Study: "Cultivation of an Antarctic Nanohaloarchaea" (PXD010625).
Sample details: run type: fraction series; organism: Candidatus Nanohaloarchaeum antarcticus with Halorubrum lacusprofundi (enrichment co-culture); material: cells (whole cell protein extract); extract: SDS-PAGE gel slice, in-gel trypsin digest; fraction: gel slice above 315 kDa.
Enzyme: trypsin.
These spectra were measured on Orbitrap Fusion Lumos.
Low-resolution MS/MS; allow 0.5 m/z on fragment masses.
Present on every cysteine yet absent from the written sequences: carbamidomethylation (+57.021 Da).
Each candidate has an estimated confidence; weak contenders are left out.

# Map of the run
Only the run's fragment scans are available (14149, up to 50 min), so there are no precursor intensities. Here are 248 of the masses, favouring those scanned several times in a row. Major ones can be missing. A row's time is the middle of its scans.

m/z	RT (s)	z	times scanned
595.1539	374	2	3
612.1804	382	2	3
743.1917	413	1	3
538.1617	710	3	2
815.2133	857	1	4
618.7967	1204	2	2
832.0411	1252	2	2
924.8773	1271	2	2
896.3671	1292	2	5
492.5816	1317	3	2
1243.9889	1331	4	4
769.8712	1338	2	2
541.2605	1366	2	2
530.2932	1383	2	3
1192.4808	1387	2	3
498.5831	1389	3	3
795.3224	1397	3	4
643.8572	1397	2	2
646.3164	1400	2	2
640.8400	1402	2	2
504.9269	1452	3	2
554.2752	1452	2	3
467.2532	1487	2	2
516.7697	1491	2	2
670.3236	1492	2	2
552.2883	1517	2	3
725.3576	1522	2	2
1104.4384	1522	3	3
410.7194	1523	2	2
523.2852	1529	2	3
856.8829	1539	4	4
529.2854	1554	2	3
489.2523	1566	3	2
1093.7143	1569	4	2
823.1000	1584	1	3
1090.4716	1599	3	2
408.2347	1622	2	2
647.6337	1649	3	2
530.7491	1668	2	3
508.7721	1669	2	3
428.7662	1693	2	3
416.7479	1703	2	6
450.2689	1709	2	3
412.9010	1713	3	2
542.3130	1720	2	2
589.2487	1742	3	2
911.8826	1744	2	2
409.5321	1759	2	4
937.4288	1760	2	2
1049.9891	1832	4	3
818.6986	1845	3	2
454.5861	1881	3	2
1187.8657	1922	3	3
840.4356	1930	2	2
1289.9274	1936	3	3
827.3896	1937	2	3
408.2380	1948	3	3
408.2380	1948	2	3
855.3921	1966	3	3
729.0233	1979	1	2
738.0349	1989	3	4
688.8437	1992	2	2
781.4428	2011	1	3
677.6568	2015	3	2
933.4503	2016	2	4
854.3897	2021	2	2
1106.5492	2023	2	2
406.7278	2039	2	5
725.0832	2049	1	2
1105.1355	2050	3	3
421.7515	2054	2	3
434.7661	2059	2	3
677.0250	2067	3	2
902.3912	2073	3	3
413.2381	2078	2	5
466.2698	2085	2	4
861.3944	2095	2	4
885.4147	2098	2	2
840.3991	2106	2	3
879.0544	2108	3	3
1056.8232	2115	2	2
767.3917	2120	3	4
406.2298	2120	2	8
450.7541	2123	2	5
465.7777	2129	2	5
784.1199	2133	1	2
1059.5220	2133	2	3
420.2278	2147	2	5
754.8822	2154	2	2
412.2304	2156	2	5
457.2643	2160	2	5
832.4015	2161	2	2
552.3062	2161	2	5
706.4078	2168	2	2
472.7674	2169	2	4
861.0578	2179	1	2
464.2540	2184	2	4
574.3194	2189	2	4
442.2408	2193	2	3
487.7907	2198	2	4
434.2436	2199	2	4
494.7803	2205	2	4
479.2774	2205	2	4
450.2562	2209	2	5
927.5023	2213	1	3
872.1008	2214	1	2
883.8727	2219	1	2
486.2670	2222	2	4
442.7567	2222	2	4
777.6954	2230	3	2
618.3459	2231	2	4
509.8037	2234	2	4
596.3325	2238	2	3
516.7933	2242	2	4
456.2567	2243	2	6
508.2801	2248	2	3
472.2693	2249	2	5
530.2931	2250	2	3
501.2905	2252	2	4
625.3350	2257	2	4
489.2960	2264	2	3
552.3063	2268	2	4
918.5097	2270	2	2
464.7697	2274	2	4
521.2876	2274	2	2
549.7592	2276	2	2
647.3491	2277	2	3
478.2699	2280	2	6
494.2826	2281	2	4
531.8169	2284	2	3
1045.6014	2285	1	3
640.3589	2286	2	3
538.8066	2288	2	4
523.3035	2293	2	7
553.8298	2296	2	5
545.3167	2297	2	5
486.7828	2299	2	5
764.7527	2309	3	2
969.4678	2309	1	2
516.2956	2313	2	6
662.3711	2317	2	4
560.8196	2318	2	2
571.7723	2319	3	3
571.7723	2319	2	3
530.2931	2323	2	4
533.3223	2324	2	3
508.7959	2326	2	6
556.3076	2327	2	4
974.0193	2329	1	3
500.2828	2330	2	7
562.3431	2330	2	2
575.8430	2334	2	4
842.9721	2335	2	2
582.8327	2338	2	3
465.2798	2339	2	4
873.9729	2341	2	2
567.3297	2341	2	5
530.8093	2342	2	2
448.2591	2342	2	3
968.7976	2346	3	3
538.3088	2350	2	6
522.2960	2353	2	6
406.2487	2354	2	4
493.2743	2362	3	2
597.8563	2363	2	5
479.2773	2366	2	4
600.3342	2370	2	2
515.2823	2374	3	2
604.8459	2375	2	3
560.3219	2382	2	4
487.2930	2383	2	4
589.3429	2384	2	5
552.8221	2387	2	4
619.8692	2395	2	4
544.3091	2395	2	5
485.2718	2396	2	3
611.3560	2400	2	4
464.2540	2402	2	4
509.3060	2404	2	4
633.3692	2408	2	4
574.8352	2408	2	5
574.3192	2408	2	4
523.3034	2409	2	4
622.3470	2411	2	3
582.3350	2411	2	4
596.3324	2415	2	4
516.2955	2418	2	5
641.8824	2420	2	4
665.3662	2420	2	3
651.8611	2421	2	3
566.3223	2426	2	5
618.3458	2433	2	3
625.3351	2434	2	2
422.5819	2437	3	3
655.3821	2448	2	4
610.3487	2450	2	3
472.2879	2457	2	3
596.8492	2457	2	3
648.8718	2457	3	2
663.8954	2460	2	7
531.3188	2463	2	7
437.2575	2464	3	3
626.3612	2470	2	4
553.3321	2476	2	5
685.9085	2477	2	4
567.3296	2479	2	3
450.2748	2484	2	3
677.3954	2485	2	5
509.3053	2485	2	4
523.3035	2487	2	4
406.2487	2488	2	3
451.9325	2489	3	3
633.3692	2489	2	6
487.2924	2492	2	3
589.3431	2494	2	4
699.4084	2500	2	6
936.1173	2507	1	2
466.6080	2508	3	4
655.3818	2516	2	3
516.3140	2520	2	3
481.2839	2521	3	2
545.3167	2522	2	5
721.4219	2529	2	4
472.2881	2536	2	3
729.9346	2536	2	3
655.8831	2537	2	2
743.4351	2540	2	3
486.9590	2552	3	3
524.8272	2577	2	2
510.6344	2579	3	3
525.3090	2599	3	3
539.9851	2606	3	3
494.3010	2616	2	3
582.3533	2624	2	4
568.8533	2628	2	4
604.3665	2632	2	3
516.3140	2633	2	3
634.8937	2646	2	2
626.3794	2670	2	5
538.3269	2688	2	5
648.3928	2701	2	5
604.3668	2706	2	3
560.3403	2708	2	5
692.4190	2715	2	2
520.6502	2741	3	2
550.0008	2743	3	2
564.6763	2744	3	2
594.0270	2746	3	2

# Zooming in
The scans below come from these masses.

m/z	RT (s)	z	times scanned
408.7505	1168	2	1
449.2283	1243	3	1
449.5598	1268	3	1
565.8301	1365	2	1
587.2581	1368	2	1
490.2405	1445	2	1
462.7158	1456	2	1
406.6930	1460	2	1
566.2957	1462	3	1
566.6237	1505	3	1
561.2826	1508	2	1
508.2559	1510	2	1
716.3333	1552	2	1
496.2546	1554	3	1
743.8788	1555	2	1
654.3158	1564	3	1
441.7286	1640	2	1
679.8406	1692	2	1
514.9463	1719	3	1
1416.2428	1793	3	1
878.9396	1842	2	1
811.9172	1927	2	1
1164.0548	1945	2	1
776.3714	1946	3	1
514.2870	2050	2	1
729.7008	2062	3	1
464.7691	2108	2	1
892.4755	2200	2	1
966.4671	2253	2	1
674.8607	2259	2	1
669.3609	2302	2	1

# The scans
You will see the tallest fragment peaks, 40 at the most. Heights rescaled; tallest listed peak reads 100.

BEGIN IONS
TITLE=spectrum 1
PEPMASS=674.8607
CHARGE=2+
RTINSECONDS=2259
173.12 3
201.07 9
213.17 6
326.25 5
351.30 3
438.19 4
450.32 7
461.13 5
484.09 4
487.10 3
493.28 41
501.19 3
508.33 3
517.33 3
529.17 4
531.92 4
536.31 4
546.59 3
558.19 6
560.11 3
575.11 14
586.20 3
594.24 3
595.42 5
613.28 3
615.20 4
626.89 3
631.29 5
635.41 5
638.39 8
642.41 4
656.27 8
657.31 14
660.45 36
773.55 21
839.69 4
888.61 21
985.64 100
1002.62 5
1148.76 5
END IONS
Likeliest peptide: EAYPDLPIVGFK (99%)
Assignments: {"173.12": "a2", "201.07": "b2", "351.30": "y3", "450.32": "y4", "461.13": "b4", "493.28": "y9++", "558.19": "b5-H2O", "575.11": "y10++", "642.41": "y6-H2O", "660.45": "y6", "773.55": "y7", "888.61": "y8", "985.64": "y9", "1148.76": "y10"}

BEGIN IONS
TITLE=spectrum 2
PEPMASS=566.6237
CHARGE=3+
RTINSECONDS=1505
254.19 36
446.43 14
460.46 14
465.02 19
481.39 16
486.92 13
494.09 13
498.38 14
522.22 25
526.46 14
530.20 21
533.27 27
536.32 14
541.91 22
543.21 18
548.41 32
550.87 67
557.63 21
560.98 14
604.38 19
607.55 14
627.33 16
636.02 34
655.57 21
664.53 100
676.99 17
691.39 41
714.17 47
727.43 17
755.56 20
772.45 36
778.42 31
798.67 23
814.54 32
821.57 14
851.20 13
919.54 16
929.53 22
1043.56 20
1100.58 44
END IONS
Likeliest peptide: ATVVGGIGNN(+0.98)STGAHSVR (60%); or ATVVGGIGN(+0.98)NSTGAHSVR (35%)
Assignments, taking the likeliest candidate: {"254.19": "b3-H2O", "481.39": "y4-NH3", "498.38": "y4", "522.22": "y10++", "541.91": "y11-H2O++", "543.21": "y17+++", "550.87": "y11++", "560.98": "p-H2O+++", "607.55": "y12++", "636.02": "y13++", "655.57": "b8 or y14-H2O++", "664.53": "y14++", "714.17": "y15++", "727.43": "y7", "814.54": "y8", "929.53": "y9", "1043.56": "y10", "1100.58": "y11"}

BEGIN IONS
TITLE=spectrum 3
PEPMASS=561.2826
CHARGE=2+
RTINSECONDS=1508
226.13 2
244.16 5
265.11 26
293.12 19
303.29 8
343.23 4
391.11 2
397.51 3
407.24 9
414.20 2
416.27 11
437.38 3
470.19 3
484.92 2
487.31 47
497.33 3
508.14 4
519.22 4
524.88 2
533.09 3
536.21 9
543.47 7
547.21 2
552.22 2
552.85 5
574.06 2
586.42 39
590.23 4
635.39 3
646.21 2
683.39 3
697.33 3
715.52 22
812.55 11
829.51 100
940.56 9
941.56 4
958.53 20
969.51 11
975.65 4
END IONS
Likeliest peptide: not identified

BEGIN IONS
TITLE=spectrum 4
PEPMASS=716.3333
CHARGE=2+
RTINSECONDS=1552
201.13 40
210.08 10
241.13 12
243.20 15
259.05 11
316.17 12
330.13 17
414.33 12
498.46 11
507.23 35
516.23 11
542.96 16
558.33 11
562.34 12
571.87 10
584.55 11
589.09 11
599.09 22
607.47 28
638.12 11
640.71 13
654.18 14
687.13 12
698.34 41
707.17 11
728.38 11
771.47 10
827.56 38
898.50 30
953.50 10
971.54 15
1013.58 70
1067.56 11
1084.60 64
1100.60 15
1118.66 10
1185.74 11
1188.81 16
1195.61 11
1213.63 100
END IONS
Likeliest peptide: NKIGGEVEADAEEA (99%)
Assignments: {"243.20": "b2", "330.13": "y3-H2O", "414.33": "b8++", "507.23": "b10++", "516.23": "y5-H2O", "542.96": "b11++", "607.47": "b12++", "698.34": "b7", "827.56": "b8", "898.50": "b9", "1013.58": "b10", "1067.56": "b11-NH3", "1084.60": "b11", "1195.61": "b12-H2O", "1213.63": "b12"}

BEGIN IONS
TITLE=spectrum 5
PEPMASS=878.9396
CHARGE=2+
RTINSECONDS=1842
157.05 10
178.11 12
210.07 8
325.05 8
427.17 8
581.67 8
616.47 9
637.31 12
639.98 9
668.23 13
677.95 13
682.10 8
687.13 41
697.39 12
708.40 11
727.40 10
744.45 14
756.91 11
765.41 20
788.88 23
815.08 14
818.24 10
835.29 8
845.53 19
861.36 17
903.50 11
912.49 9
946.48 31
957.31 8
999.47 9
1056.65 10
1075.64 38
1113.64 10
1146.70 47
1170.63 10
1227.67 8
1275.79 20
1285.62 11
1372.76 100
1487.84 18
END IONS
Likeliest peptide: GVLDPEAETTQQALER (99%)
Assignments: {"157.05": "b2", "616.47": "y5", "677.95": "y12-H2O++", "687.13": "y12++", "727.40": "y6-NH3", "744.45": "y6", "845.53": "y7", "912.49": "b9", "946.48": "y8", "1075.64": "y9", "1113.64": "a11", "1146.70": "y10", "1275.79": "y11", "1372.76": "y12", "1487.84": "y13"}

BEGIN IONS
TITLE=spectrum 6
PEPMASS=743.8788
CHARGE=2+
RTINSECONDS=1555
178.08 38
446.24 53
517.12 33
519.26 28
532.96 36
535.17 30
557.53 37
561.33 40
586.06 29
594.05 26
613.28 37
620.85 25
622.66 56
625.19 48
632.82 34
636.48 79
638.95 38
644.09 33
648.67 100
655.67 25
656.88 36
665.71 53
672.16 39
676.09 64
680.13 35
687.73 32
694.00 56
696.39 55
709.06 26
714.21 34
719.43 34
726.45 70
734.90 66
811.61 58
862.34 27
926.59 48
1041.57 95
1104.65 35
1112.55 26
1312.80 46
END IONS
Likeliest peptide: LIRELADDDAAER (99%)
Assignments: {"446.24": "y4", "561.33": "y5", "656.88": "b12++", "676.09": "y6", "687.73": "y12++", "696.39": "b6", "734.90": "p-H2O++", "811.61": "b7", "862.34": "y8", "926.59": "b8", "1041.57": "b9", "1104.65": "y10", "1112.55": "b10", "1312.80": "b12"}

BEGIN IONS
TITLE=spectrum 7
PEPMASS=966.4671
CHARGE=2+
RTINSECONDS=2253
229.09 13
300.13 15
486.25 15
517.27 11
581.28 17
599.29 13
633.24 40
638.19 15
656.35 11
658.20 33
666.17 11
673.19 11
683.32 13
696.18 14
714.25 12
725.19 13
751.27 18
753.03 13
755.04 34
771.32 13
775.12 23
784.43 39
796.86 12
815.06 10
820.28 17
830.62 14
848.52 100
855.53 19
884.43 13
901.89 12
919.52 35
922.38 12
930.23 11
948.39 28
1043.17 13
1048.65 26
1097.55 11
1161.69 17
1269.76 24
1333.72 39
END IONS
Likeliest peptide: DLAADLGDLEAPGLEM(+15.99)GTK (99%)
Assignments: {"229.09": "b2", "300.13": "b3", "486.25": "b5", "581.28": "y5 or b6-H2O", "599.29": "b6", "638.19": "b7-H2O", "656.35": "b7", "751.27": "y7", "771.32": "b8", "848.52": "y8", "884.43": "b9", "919.52": "y9", "1048.65": "y10", "1161.69": "y11", "1333.72": "y13"}

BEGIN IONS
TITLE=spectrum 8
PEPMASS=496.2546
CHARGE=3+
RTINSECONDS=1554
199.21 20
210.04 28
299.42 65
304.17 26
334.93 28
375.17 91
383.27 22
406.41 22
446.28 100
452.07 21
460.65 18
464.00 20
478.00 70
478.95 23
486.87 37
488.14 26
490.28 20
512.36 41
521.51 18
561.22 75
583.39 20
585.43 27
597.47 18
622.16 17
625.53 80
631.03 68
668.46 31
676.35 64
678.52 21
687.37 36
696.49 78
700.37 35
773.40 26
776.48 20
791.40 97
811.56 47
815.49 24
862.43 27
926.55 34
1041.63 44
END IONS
The same neutral mass as scan 6, at another charge and at about the same time. Shared peaks include that scan's b7, b8, b9, y4, y5, y6, y8 and y12++.
Likeliest peptide: LIRELADDDAAER (99%)
Assignments: {"199.21": "a2", "304.17": "y2", "375.17": "y3", "383.27": "b3", "406.41": "b7++", "446.28": "y4", "464.00": "b8++", "488.14": "y9++", "490.28": "p-H2O+++", "512.36": "b4", "521.51": "b9++", "561.22": "y5", "583.39": "b11-H2O++", "597.47": "a5", "625.53": "b5", "631.03": "y11++", "676.35": "y6", "678.52": "b6-H2O or y12-H2O++", "687.37": "y12++", "696.49": "b6", "773.40": "y7-H2O", "791.40": "y7", "811.56": "b7", "862.43": "y8", "926.55": "b8", "1041.63": "b9"}

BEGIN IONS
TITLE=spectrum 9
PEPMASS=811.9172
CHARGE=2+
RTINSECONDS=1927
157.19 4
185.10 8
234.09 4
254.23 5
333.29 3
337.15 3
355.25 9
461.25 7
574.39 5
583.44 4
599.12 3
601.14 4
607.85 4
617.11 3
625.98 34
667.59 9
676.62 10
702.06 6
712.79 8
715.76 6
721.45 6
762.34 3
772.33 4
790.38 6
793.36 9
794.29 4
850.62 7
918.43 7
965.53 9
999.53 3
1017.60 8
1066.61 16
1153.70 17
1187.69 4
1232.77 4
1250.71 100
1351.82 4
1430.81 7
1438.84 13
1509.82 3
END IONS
Likeliest peptide: LASTPSTDEFLQVSK (99%)
Assignments: {"157.19": "a2", "185.10": "b2", "234.09": "y2", "254.23": "b3-H2O", "333.29": "y3", "355.25": "b4-H2O", "461.25": "y4", "574.39": "y5", "625.98": "y11++", "667.59": "y12-H2O++", "676.62": "y12++", "721.45": "y6", "850.62": "y7", "965.53": "y8", "1066.61": "y9", "1153.70": "y10", "1232.77": "y11-H2O", "1250.71": "y11", "1351.82": "y12", "1438.84": "y13", "1509.82": "y14"}

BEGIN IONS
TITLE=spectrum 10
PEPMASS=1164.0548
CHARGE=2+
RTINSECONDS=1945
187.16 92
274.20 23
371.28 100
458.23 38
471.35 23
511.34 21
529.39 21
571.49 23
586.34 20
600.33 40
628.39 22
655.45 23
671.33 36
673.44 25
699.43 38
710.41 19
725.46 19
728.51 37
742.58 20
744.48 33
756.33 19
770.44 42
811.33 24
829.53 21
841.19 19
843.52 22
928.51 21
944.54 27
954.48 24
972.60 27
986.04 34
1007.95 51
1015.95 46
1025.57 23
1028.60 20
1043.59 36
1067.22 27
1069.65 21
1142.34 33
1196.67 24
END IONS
Likeliest peptide: VAEAVTGAASDAVADAGAAEAASPSPA (99%)
Assignments: {"187.16": "y2", "274.20": "y3", "371.28": "y4 or b4", "458.23": "y5", "511.34": "y6-H2O", "529.39": "y6", "571.49": "b6", "600.33": "y7", "628.39": "b7", "699.43": "b8", "770.44": "b9", "829.53": "a10", "928.51": "y11", "944.54": "a11", "954.48": "b11-H2O", "972.60": "b11", "1025.57": "b12-H2O", "1043.59": "b12"}

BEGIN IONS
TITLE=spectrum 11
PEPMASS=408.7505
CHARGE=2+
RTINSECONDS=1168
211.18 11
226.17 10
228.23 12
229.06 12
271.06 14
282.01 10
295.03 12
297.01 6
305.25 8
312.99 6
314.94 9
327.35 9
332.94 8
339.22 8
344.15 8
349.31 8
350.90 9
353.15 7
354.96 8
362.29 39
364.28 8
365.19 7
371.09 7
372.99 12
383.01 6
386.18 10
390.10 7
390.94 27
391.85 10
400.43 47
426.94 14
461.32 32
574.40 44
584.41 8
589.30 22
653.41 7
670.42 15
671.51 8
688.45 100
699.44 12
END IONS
Likeliest peptide: KNLVGSAK (99%)
Assignments: {"226.17": "b2-NH3", "228.23": "b4++", "305.25": "y3", "339.22": "b3-NH3", "362.29": "y4", "461.32": "y5", "574.40": "y6", "653.41": "b7-NH3", "670.42": "b7", "671.51": "b7 iso1", "688.45": "y7"}

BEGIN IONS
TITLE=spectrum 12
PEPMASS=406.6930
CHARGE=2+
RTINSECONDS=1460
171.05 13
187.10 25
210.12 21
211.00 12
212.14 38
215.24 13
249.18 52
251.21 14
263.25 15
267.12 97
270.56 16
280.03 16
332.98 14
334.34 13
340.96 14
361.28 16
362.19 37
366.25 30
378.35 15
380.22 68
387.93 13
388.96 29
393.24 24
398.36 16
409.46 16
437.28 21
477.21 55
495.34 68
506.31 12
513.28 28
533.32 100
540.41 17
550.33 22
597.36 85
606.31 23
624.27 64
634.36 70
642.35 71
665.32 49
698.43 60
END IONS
Likeliest peptide: GIEHLDE (98%)
Assignments: {"171.05": "b2", "263.25": "y2", "378.35": "y6++", "437.28": "b4", "513.28": "y4", "550.33": "b5", "642.35": "y5", "665.32": "b6"}

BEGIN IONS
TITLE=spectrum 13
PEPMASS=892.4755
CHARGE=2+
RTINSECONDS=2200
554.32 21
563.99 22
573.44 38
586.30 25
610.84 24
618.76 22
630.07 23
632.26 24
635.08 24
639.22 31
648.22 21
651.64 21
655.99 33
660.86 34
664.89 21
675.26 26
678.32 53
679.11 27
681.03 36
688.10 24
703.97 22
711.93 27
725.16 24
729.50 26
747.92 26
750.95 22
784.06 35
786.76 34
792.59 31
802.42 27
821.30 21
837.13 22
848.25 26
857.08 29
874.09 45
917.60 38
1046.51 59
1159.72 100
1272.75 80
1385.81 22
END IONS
Likeliest peptide: SLPTLIIENDDGIVER (98%)
Assignments: {"573.44": "y5", "792.59": "y14++", "917.60": "y8", "1046.51": "y9", "1159.72": "y10", "1272.75": "y11", "1385.81": "y12"}

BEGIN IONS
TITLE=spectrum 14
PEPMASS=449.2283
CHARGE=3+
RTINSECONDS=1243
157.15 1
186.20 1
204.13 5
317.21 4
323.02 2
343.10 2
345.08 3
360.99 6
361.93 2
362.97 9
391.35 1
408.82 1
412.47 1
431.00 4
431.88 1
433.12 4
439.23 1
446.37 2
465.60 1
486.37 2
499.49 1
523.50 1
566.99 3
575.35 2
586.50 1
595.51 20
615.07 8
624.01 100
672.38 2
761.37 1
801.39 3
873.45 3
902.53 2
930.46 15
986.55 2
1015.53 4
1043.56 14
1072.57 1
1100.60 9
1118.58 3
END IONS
Likeliest peptide: VGGSQRGEEELGK (99%)
Assignments: {"204.13": "y2", "317.21": "y3", "566.99": "y10++", "595.51": "y11++", "615.07": "y12-H2O++", "624.01": "y12++", "761.37": "y7"}

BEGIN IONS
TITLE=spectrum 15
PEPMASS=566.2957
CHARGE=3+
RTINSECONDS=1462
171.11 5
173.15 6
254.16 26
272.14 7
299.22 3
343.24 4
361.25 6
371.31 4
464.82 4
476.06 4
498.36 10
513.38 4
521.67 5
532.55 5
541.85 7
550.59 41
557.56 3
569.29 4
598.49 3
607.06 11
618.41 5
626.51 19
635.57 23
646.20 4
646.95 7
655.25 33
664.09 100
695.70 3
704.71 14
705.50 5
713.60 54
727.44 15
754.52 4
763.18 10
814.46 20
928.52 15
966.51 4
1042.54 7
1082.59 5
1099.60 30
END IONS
Likeliest peptide: ATVVGGIGNNSTGAHSVR (99%)
Assignments: {"173.15": "b2", "254.16": "b3-H2O", "272.14": "b3", "361.25": "y3", "371.31": "b4", "464.82": "y9++", "498.36": "y4", "521.67": "y10++", "550.59": "y11++", "569.29": "y5", "598.49": "b7", "607.06": "y12++", "626.51": "y6 or y13-H2O++", "635.57": "y13++", "664.09": "y14++", "704.71": "y15-H2O++ or y15-NH3++", "713.60": "y15++", "727.44": "y7", "763.18": "y16++", "814.46": "y8", "928.52": "y9", "1042.54": "y10", "1082.59": "y11-NH3", "1099.60": "y11"}

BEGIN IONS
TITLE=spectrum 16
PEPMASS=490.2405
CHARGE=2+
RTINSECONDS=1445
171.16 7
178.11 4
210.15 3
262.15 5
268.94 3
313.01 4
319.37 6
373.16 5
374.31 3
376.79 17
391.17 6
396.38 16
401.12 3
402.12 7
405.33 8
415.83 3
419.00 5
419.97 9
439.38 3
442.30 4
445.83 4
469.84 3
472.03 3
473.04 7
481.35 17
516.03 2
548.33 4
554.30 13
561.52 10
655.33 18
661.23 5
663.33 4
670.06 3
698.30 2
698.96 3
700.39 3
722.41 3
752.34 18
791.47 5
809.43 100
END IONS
Likeliest peptide: GIGPTYEDK (99%)
Assignments: {"171.16": "b2", "210.15": "b3-H2O", "262.15": "y2", "373.16": "y3-H2O", "376.79": "y6++", "391.17": "y3", "396.38": "y7-H2O++", "405.33": "y7++", "481.35": "p-H2O++", "554.30": "y4", "655.33": "y5", "700.39": "b7-H2O", "752.34": "y6", "791.47": "y7-H2O", "809.43": "y7"}

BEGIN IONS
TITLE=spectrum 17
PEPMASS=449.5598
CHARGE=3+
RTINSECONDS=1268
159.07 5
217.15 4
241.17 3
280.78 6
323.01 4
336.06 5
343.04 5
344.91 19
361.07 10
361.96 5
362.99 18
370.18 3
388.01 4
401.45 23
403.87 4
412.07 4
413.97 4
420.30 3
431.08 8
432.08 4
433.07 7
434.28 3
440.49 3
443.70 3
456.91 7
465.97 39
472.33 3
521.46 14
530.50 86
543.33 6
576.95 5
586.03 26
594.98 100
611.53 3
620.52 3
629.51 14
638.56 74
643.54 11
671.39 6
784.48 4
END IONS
Likeliest peptide: ASEEEIQATRGR (99%)
Assignments: {"159.07": "b2", "344.91": "y6++", "401.45": "y7++", "465.97": "y8++", "521.46": "y9-H2O++", "530.50": "y9++", "543.33": "y5-NH3", "586.03": "y10-H2O++", "594.98": "y10++", "629.51": "y11-H2O++", "638.56": "y11++"}

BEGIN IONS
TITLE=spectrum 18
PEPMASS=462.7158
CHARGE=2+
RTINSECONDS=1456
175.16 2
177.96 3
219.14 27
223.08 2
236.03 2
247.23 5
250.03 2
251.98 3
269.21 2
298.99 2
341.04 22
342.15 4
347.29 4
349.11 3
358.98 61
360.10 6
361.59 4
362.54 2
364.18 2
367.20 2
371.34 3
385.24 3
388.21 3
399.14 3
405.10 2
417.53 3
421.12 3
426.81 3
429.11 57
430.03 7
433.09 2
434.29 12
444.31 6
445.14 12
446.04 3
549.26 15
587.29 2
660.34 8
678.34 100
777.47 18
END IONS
Likeliest peptide: FVEDCVR (98%)
Assignments: {"175.16": "y1", "219.14": "a2", "247.23": "b2", "434.29": "y3", "549.26": "y4", "660.34": "y5-H2O", "678.34": "y5", "777.47": "y6"}

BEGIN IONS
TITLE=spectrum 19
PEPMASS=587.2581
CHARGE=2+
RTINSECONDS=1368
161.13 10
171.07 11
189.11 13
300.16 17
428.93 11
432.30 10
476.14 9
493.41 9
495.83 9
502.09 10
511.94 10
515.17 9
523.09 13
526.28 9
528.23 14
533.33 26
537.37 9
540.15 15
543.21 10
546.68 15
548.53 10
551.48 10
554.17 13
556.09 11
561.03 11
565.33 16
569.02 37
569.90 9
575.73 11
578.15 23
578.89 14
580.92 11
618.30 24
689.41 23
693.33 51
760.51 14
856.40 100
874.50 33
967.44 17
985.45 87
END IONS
Likeliest peptide: STEYCTDVAK (99%)
Assignments: {"161.13": "a2", "171.07": "b2-H2O", "189.11": "b2", "300.16": "b3-H2O", "428.93": "y7++", "432.30": "y4", "493.41": "y8++", "533.33": "y5", "578.15": "p-H2O++", "693.33": "y6", "856.40": "y7", "967.44": "y8-H2O", "985.45": "y8"}

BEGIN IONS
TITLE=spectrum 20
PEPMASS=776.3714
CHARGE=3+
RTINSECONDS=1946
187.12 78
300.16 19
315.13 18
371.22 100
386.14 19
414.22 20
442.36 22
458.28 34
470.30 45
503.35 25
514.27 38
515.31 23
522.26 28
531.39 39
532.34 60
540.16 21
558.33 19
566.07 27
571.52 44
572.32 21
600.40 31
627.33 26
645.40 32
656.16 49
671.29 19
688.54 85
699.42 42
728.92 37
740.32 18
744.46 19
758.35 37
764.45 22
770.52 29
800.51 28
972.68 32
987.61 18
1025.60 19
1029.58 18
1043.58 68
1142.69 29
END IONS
Same neutral mass as scan 10, in a different charge state and at about the same time. Recurring here: scan 10's b8, b9, b12, y2, y5 and y7.
Likeliest peptide: VAEAVTGAASDAVADAGAAEAASPSPA (99%)
Assignments: {"187.12": "y2", "300.16": "b3", "371.22": "y4 or b4", "442.36": "a5", "458.28": "y5", "470.30": "b5", "571.52": "b6 or b13++", "600.40": "y7", "656.16": "b15-H2O++", "699.42": "b8", "728.92": "b17++", "764.45": "b18++", "770.52": "b9", "800.51": "y9", "1025.60": "b12-H2O", "1043.58": "b12", "1142.69": "b13"}

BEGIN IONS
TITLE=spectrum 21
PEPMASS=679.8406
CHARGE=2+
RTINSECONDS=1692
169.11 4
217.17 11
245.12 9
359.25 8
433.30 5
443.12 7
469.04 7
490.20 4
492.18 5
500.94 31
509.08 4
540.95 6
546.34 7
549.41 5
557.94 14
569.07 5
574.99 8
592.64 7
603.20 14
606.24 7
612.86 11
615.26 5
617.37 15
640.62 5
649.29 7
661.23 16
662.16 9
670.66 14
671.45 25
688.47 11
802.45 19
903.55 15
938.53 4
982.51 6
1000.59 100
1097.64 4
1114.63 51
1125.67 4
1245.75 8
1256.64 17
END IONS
Likeliest peptide: IMNPTNAALEER (99%)
Assignments: {"217.17": "a2", "245.12": "b2", "359.25": "b3", "433.30": "y3", "500.94": "y9++", "546.34": "y4", "557.94": "y10++", "617.37": "y5", "688.47": "y6", "802.45": "y7", "903.55": "y8", "982.51": "y9-H2O", "1000.59": "y9", "1097.64": "y10-NH3", "1114.63": "y10", "1245.75": "y11"}

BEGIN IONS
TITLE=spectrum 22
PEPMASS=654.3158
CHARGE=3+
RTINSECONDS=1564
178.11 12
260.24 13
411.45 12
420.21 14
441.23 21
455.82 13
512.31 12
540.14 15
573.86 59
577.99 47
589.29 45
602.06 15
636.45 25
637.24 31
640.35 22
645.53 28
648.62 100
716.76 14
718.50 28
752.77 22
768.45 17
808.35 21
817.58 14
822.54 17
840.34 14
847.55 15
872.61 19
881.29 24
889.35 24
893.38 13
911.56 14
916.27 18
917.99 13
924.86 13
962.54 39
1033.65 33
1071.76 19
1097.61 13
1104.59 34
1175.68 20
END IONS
Likeliest peptide: QAEEAEKAAADEETVELK (99%)
Assignments: {"260.24": "y2", "441.23": "b4-NH3", "455.82": "b9-H2O++", "512.31": "b5-NH3", "589.29": "y5", "640.35": "b6-H2O", "648.62": "p-H2O+++", "716.76": "y13++", "718.50": "y6", "752.77": "y14++", "768.45": "b7-H2O", "847.55": "y7", "872.61": "y16-H2O++", "962.54": "y8", "1033.65": "y9", "1097.61": "b11-NH3", "1104.59": "y10", "1175.68": "y11"}

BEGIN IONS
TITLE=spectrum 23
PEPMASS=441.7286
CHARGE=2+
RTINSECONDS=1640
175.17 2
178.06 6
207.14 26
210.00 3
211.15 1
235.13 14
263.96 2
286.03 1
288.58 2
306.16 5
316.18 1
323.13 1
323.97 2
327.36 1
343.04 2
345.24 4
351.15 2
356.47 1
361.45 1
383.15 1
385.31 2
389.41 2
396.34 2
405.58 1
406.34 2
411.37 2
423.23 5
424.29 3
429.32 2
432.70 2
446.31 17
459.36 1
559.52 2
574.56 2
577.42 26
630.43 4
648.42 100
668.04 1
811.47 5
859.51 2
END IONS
Likeliest peptide: AYAMTGLR (99%)
Assignments: {"175.17": "y1", "207.14": "a2", "235.13": "b2", "306.16": "b3", "345.24": "y3", "406.34": "y7++", "429.32": "y4-NH3", "446.31": "y4", "577.42": "y5", "630.43": "y6-H2O", "648.42": "y6", "811.47": "y7"}

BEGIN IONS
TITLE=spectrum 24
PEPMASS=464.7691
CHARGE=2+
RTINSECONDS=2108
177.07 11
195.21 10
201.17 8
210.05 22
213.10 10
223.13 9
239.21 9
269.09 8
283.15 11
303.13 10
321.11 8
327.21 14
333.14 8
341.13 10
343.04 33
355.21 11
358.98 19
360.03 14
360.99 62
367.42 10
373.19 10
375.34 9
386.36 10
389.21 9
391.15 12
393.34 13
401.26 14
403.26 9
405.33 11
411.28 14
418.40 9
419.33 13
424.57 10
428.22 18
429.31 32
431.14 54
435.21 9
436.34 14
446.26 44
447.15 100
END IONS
Likeliest peptide: unassigned

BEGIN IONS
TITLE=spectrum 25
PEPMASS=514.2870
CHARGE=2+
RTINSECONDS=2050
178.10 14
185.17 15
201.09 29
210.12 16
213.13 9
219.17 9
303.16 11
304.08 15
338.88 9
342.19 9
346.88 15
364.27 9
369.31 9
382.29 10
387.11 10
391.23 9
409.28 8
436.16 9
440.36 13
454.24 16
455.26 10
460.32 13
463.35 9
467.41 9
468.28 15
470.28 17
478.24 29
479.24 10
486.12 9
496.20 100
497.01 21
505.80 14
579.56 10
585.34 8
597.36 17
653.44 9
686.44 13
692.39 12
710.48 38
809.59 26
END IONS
Likeliest peptide: LVEPLTGVEA (75%); or something unlisted (25%)
Assignments: {"185.17": "a2", "213.13": "b2", "219.17": "y2", "342.19": "b3", "653.44": "b6", "686.44": "y7", "692.39": "b7-H2O", "710.48": "b7", "809.59": "b8"}

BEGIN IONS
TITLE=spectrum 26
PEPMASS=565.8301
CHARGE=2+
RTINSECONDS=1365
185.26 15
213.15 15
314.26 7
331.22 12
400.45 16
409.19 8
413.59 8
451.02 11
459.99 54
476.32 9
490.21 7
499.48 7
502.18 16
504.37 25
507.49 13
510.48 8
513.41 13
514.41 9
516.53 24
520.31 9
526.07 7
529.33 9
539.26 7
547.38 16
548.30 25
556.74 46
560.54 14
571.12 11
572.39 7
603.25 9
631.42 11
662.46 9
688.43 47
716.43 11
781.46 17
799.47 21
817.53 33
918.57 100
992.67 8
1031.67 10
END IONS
Likeliest peptide: VLTEGAVTGKR (99%)
Assignments: {"185.26": "a2", "213.15": "b2", "314.26": "b3", "400.45": "y8-H2O++", "409.19": "y8++", "451.02": "y9-H2O++", "459.99": "y9++", "507.49": "y10-H2O++", "516.53": "y10++", "556.74": "p-H2O++", "560.54": "y5", "631.42": "y6", "688.43": "y7", "799.47": "y8-H2O", "817.53": "y8", "918.57": "y9", "1031.67": "y10"}

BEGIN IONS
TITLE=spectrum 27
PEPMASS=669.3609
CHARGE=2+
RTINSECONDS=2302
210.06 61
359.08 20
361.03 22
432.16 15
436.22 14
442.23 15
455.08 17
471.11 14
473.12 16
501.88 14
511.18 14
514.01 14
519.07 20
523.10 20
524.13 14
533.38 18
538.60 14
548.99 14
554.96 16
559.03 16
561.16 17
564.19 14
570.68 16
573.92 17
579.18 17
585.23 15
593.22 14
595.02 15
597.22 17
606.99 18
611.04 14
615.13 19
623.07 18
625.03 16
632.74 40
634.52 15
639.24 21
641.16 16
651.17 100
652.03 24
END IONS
Likeliest peptide: unknown

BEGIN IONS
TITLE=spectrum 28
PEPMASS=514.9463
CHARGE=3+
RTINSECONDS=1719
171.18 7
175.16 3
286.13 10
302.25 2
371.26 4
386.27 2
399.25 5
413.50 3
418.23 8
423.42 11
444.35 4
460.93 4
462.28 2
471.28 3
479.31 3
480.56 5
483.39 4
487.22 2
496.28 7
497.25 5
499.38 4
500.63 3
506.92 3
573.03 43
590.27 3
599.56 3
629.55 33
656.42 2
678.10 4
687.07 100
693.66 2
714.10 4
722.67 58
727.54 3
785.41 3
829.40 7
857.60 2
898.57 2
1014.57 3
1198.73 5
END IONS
Likeliest peptide: VADLIADRVGATADR (99%)
Assignments: {"171.18": "b2", "175.16": "y1", "286.13": "b3", "371.26": "a4", "399.25": "b4", "423.42": "y8++", "444.35": "y4-H2O", "462.28": "y4", "573.03": "y11++", "590.27": "y6", "629.55": "y12++", "687.07": "y13++", "722.67": "y14++", "1014.57": "y10-NH3"}

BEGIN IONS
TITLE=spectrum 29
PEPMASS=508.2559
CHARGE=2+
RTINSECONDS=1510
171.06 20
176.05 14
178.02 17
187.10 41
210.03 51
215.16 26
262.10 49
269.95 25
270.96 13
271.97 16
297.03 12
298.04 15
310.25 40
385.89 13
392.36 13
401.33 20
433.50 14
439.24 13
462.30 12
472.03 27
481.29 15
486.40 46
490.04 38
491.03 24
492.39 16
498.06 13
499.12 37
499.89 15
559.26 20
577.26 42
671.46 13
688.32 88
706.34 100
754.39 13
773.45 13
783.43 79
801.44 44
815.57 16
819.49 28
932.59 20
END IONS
Likeliest peptide: VPIVDDDSR (95%)
Assignments: {"262.10": "y2", "310.25": "b3", "492.39": "y4", "499.12": "p-H2O++", "706.34": "y6", "754.39": "b7", "819.49": "y7"}

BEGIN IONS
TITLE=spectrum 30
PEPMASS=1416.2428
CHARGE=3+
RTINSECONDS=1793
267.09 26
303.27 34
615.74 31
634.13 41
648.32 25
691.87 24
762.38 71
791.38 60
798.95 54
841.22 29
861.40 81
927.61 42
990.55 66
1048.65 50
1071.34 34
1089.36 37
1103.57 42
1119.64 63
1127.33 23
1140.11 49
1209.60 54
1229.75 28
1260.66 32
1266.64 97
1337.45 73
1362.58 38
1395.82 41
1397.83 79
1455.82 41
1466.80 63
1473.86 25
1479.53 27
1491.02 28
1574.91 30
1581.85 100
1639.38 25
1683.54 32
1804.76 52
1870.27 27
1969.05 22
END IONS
Likeliest peptide: not identified

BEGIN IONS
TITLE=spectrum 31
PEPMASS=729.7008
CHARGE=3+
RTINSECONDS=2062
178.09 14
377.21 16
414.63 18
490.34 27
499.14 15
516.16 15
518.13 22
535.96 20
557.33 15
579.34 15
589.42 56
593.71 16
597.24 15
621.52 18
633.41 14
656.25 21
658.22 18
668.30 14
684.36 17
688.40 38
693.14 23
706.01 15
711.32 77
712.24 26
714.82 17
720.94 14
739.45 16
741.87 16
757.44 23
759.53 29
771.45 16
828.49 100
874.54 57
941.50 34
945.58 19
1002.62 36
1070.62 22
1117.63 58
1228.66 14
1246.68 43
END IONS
Likeliest peptide: IREDAATAIEDGADAVVLSDR (99%)
Assignments: {"377.21": "y3", "490.34": "y4", "535.96": "b10++", "557.33": "a5", "589.42": "y5", "593.71": "b11++", "688.40": "y6", "706.01": "b14-H2O++", "714.82": "b14++", "739.45": "b7-H2O", "757.44": "b7", "759.53": "y7", "828.49": "b8", "874.54": "y8", "941.50": "b9", "945.58": "y9", "1002.62": "y10", "1070.62": "b10", "1117.63": "y11", "1228.66": "y12-H2O", "1246.68": "y12"}

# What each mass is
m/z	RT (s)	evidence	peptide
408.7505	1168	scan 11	KNLVGSAK
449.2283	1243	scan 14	VGGSQRGEEELGK
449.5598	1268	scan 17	ASEEEIQATRGR
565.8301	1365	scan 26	VLTEGAVTGKR
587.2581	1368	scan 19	STEYCTDVAK
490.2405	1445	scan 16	GIGPTYEDK
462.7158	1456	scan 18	FVEDCVR
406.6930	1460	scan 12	GIEHLDE
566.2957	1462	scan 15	ATVVGGIGNNSTGAHSVR
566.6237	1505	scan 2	ATVVGGIGNN(+0.98)STGAHSVR (site uncertain)
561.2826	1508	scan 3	no label
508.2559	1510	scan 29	VPIVDDDSR
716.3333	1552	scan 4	NKIGGEVEADAEEA
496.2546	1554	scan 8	LIRELADDDAAER
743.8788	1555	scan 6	LIRELADDDAAER
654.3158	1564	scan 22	QAEEAEKAAADEETVELK
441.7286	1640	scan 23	AYAMTGLR
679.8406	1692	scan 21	IMNPTNAALEER
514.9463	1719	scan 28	VADLIADRVGATADR
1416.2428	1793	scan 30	no label
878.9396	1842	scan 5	GVLDPEAETTQQALER
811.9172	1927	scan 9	LASTPSTDEFLQVSK
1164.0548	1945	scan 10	VAEAVTGAASDAVADAGAAEAASPSPA
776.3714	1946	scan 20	VAEAVTGAASDAVADAGAAEAASPSPA
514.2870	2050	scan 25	LVEPLTGVEA (uncertain)
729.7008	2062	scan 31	IREDAATAIEDGADAVVLSDR
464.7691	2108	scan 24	no label
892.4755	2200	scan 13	SLPTLIIENDDGIVER
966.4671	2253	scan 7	DLAADLGDLEAPGLEM(+15.99)GTK
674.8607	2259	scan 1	EAYPDLPIVGFK
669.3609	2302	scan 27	no label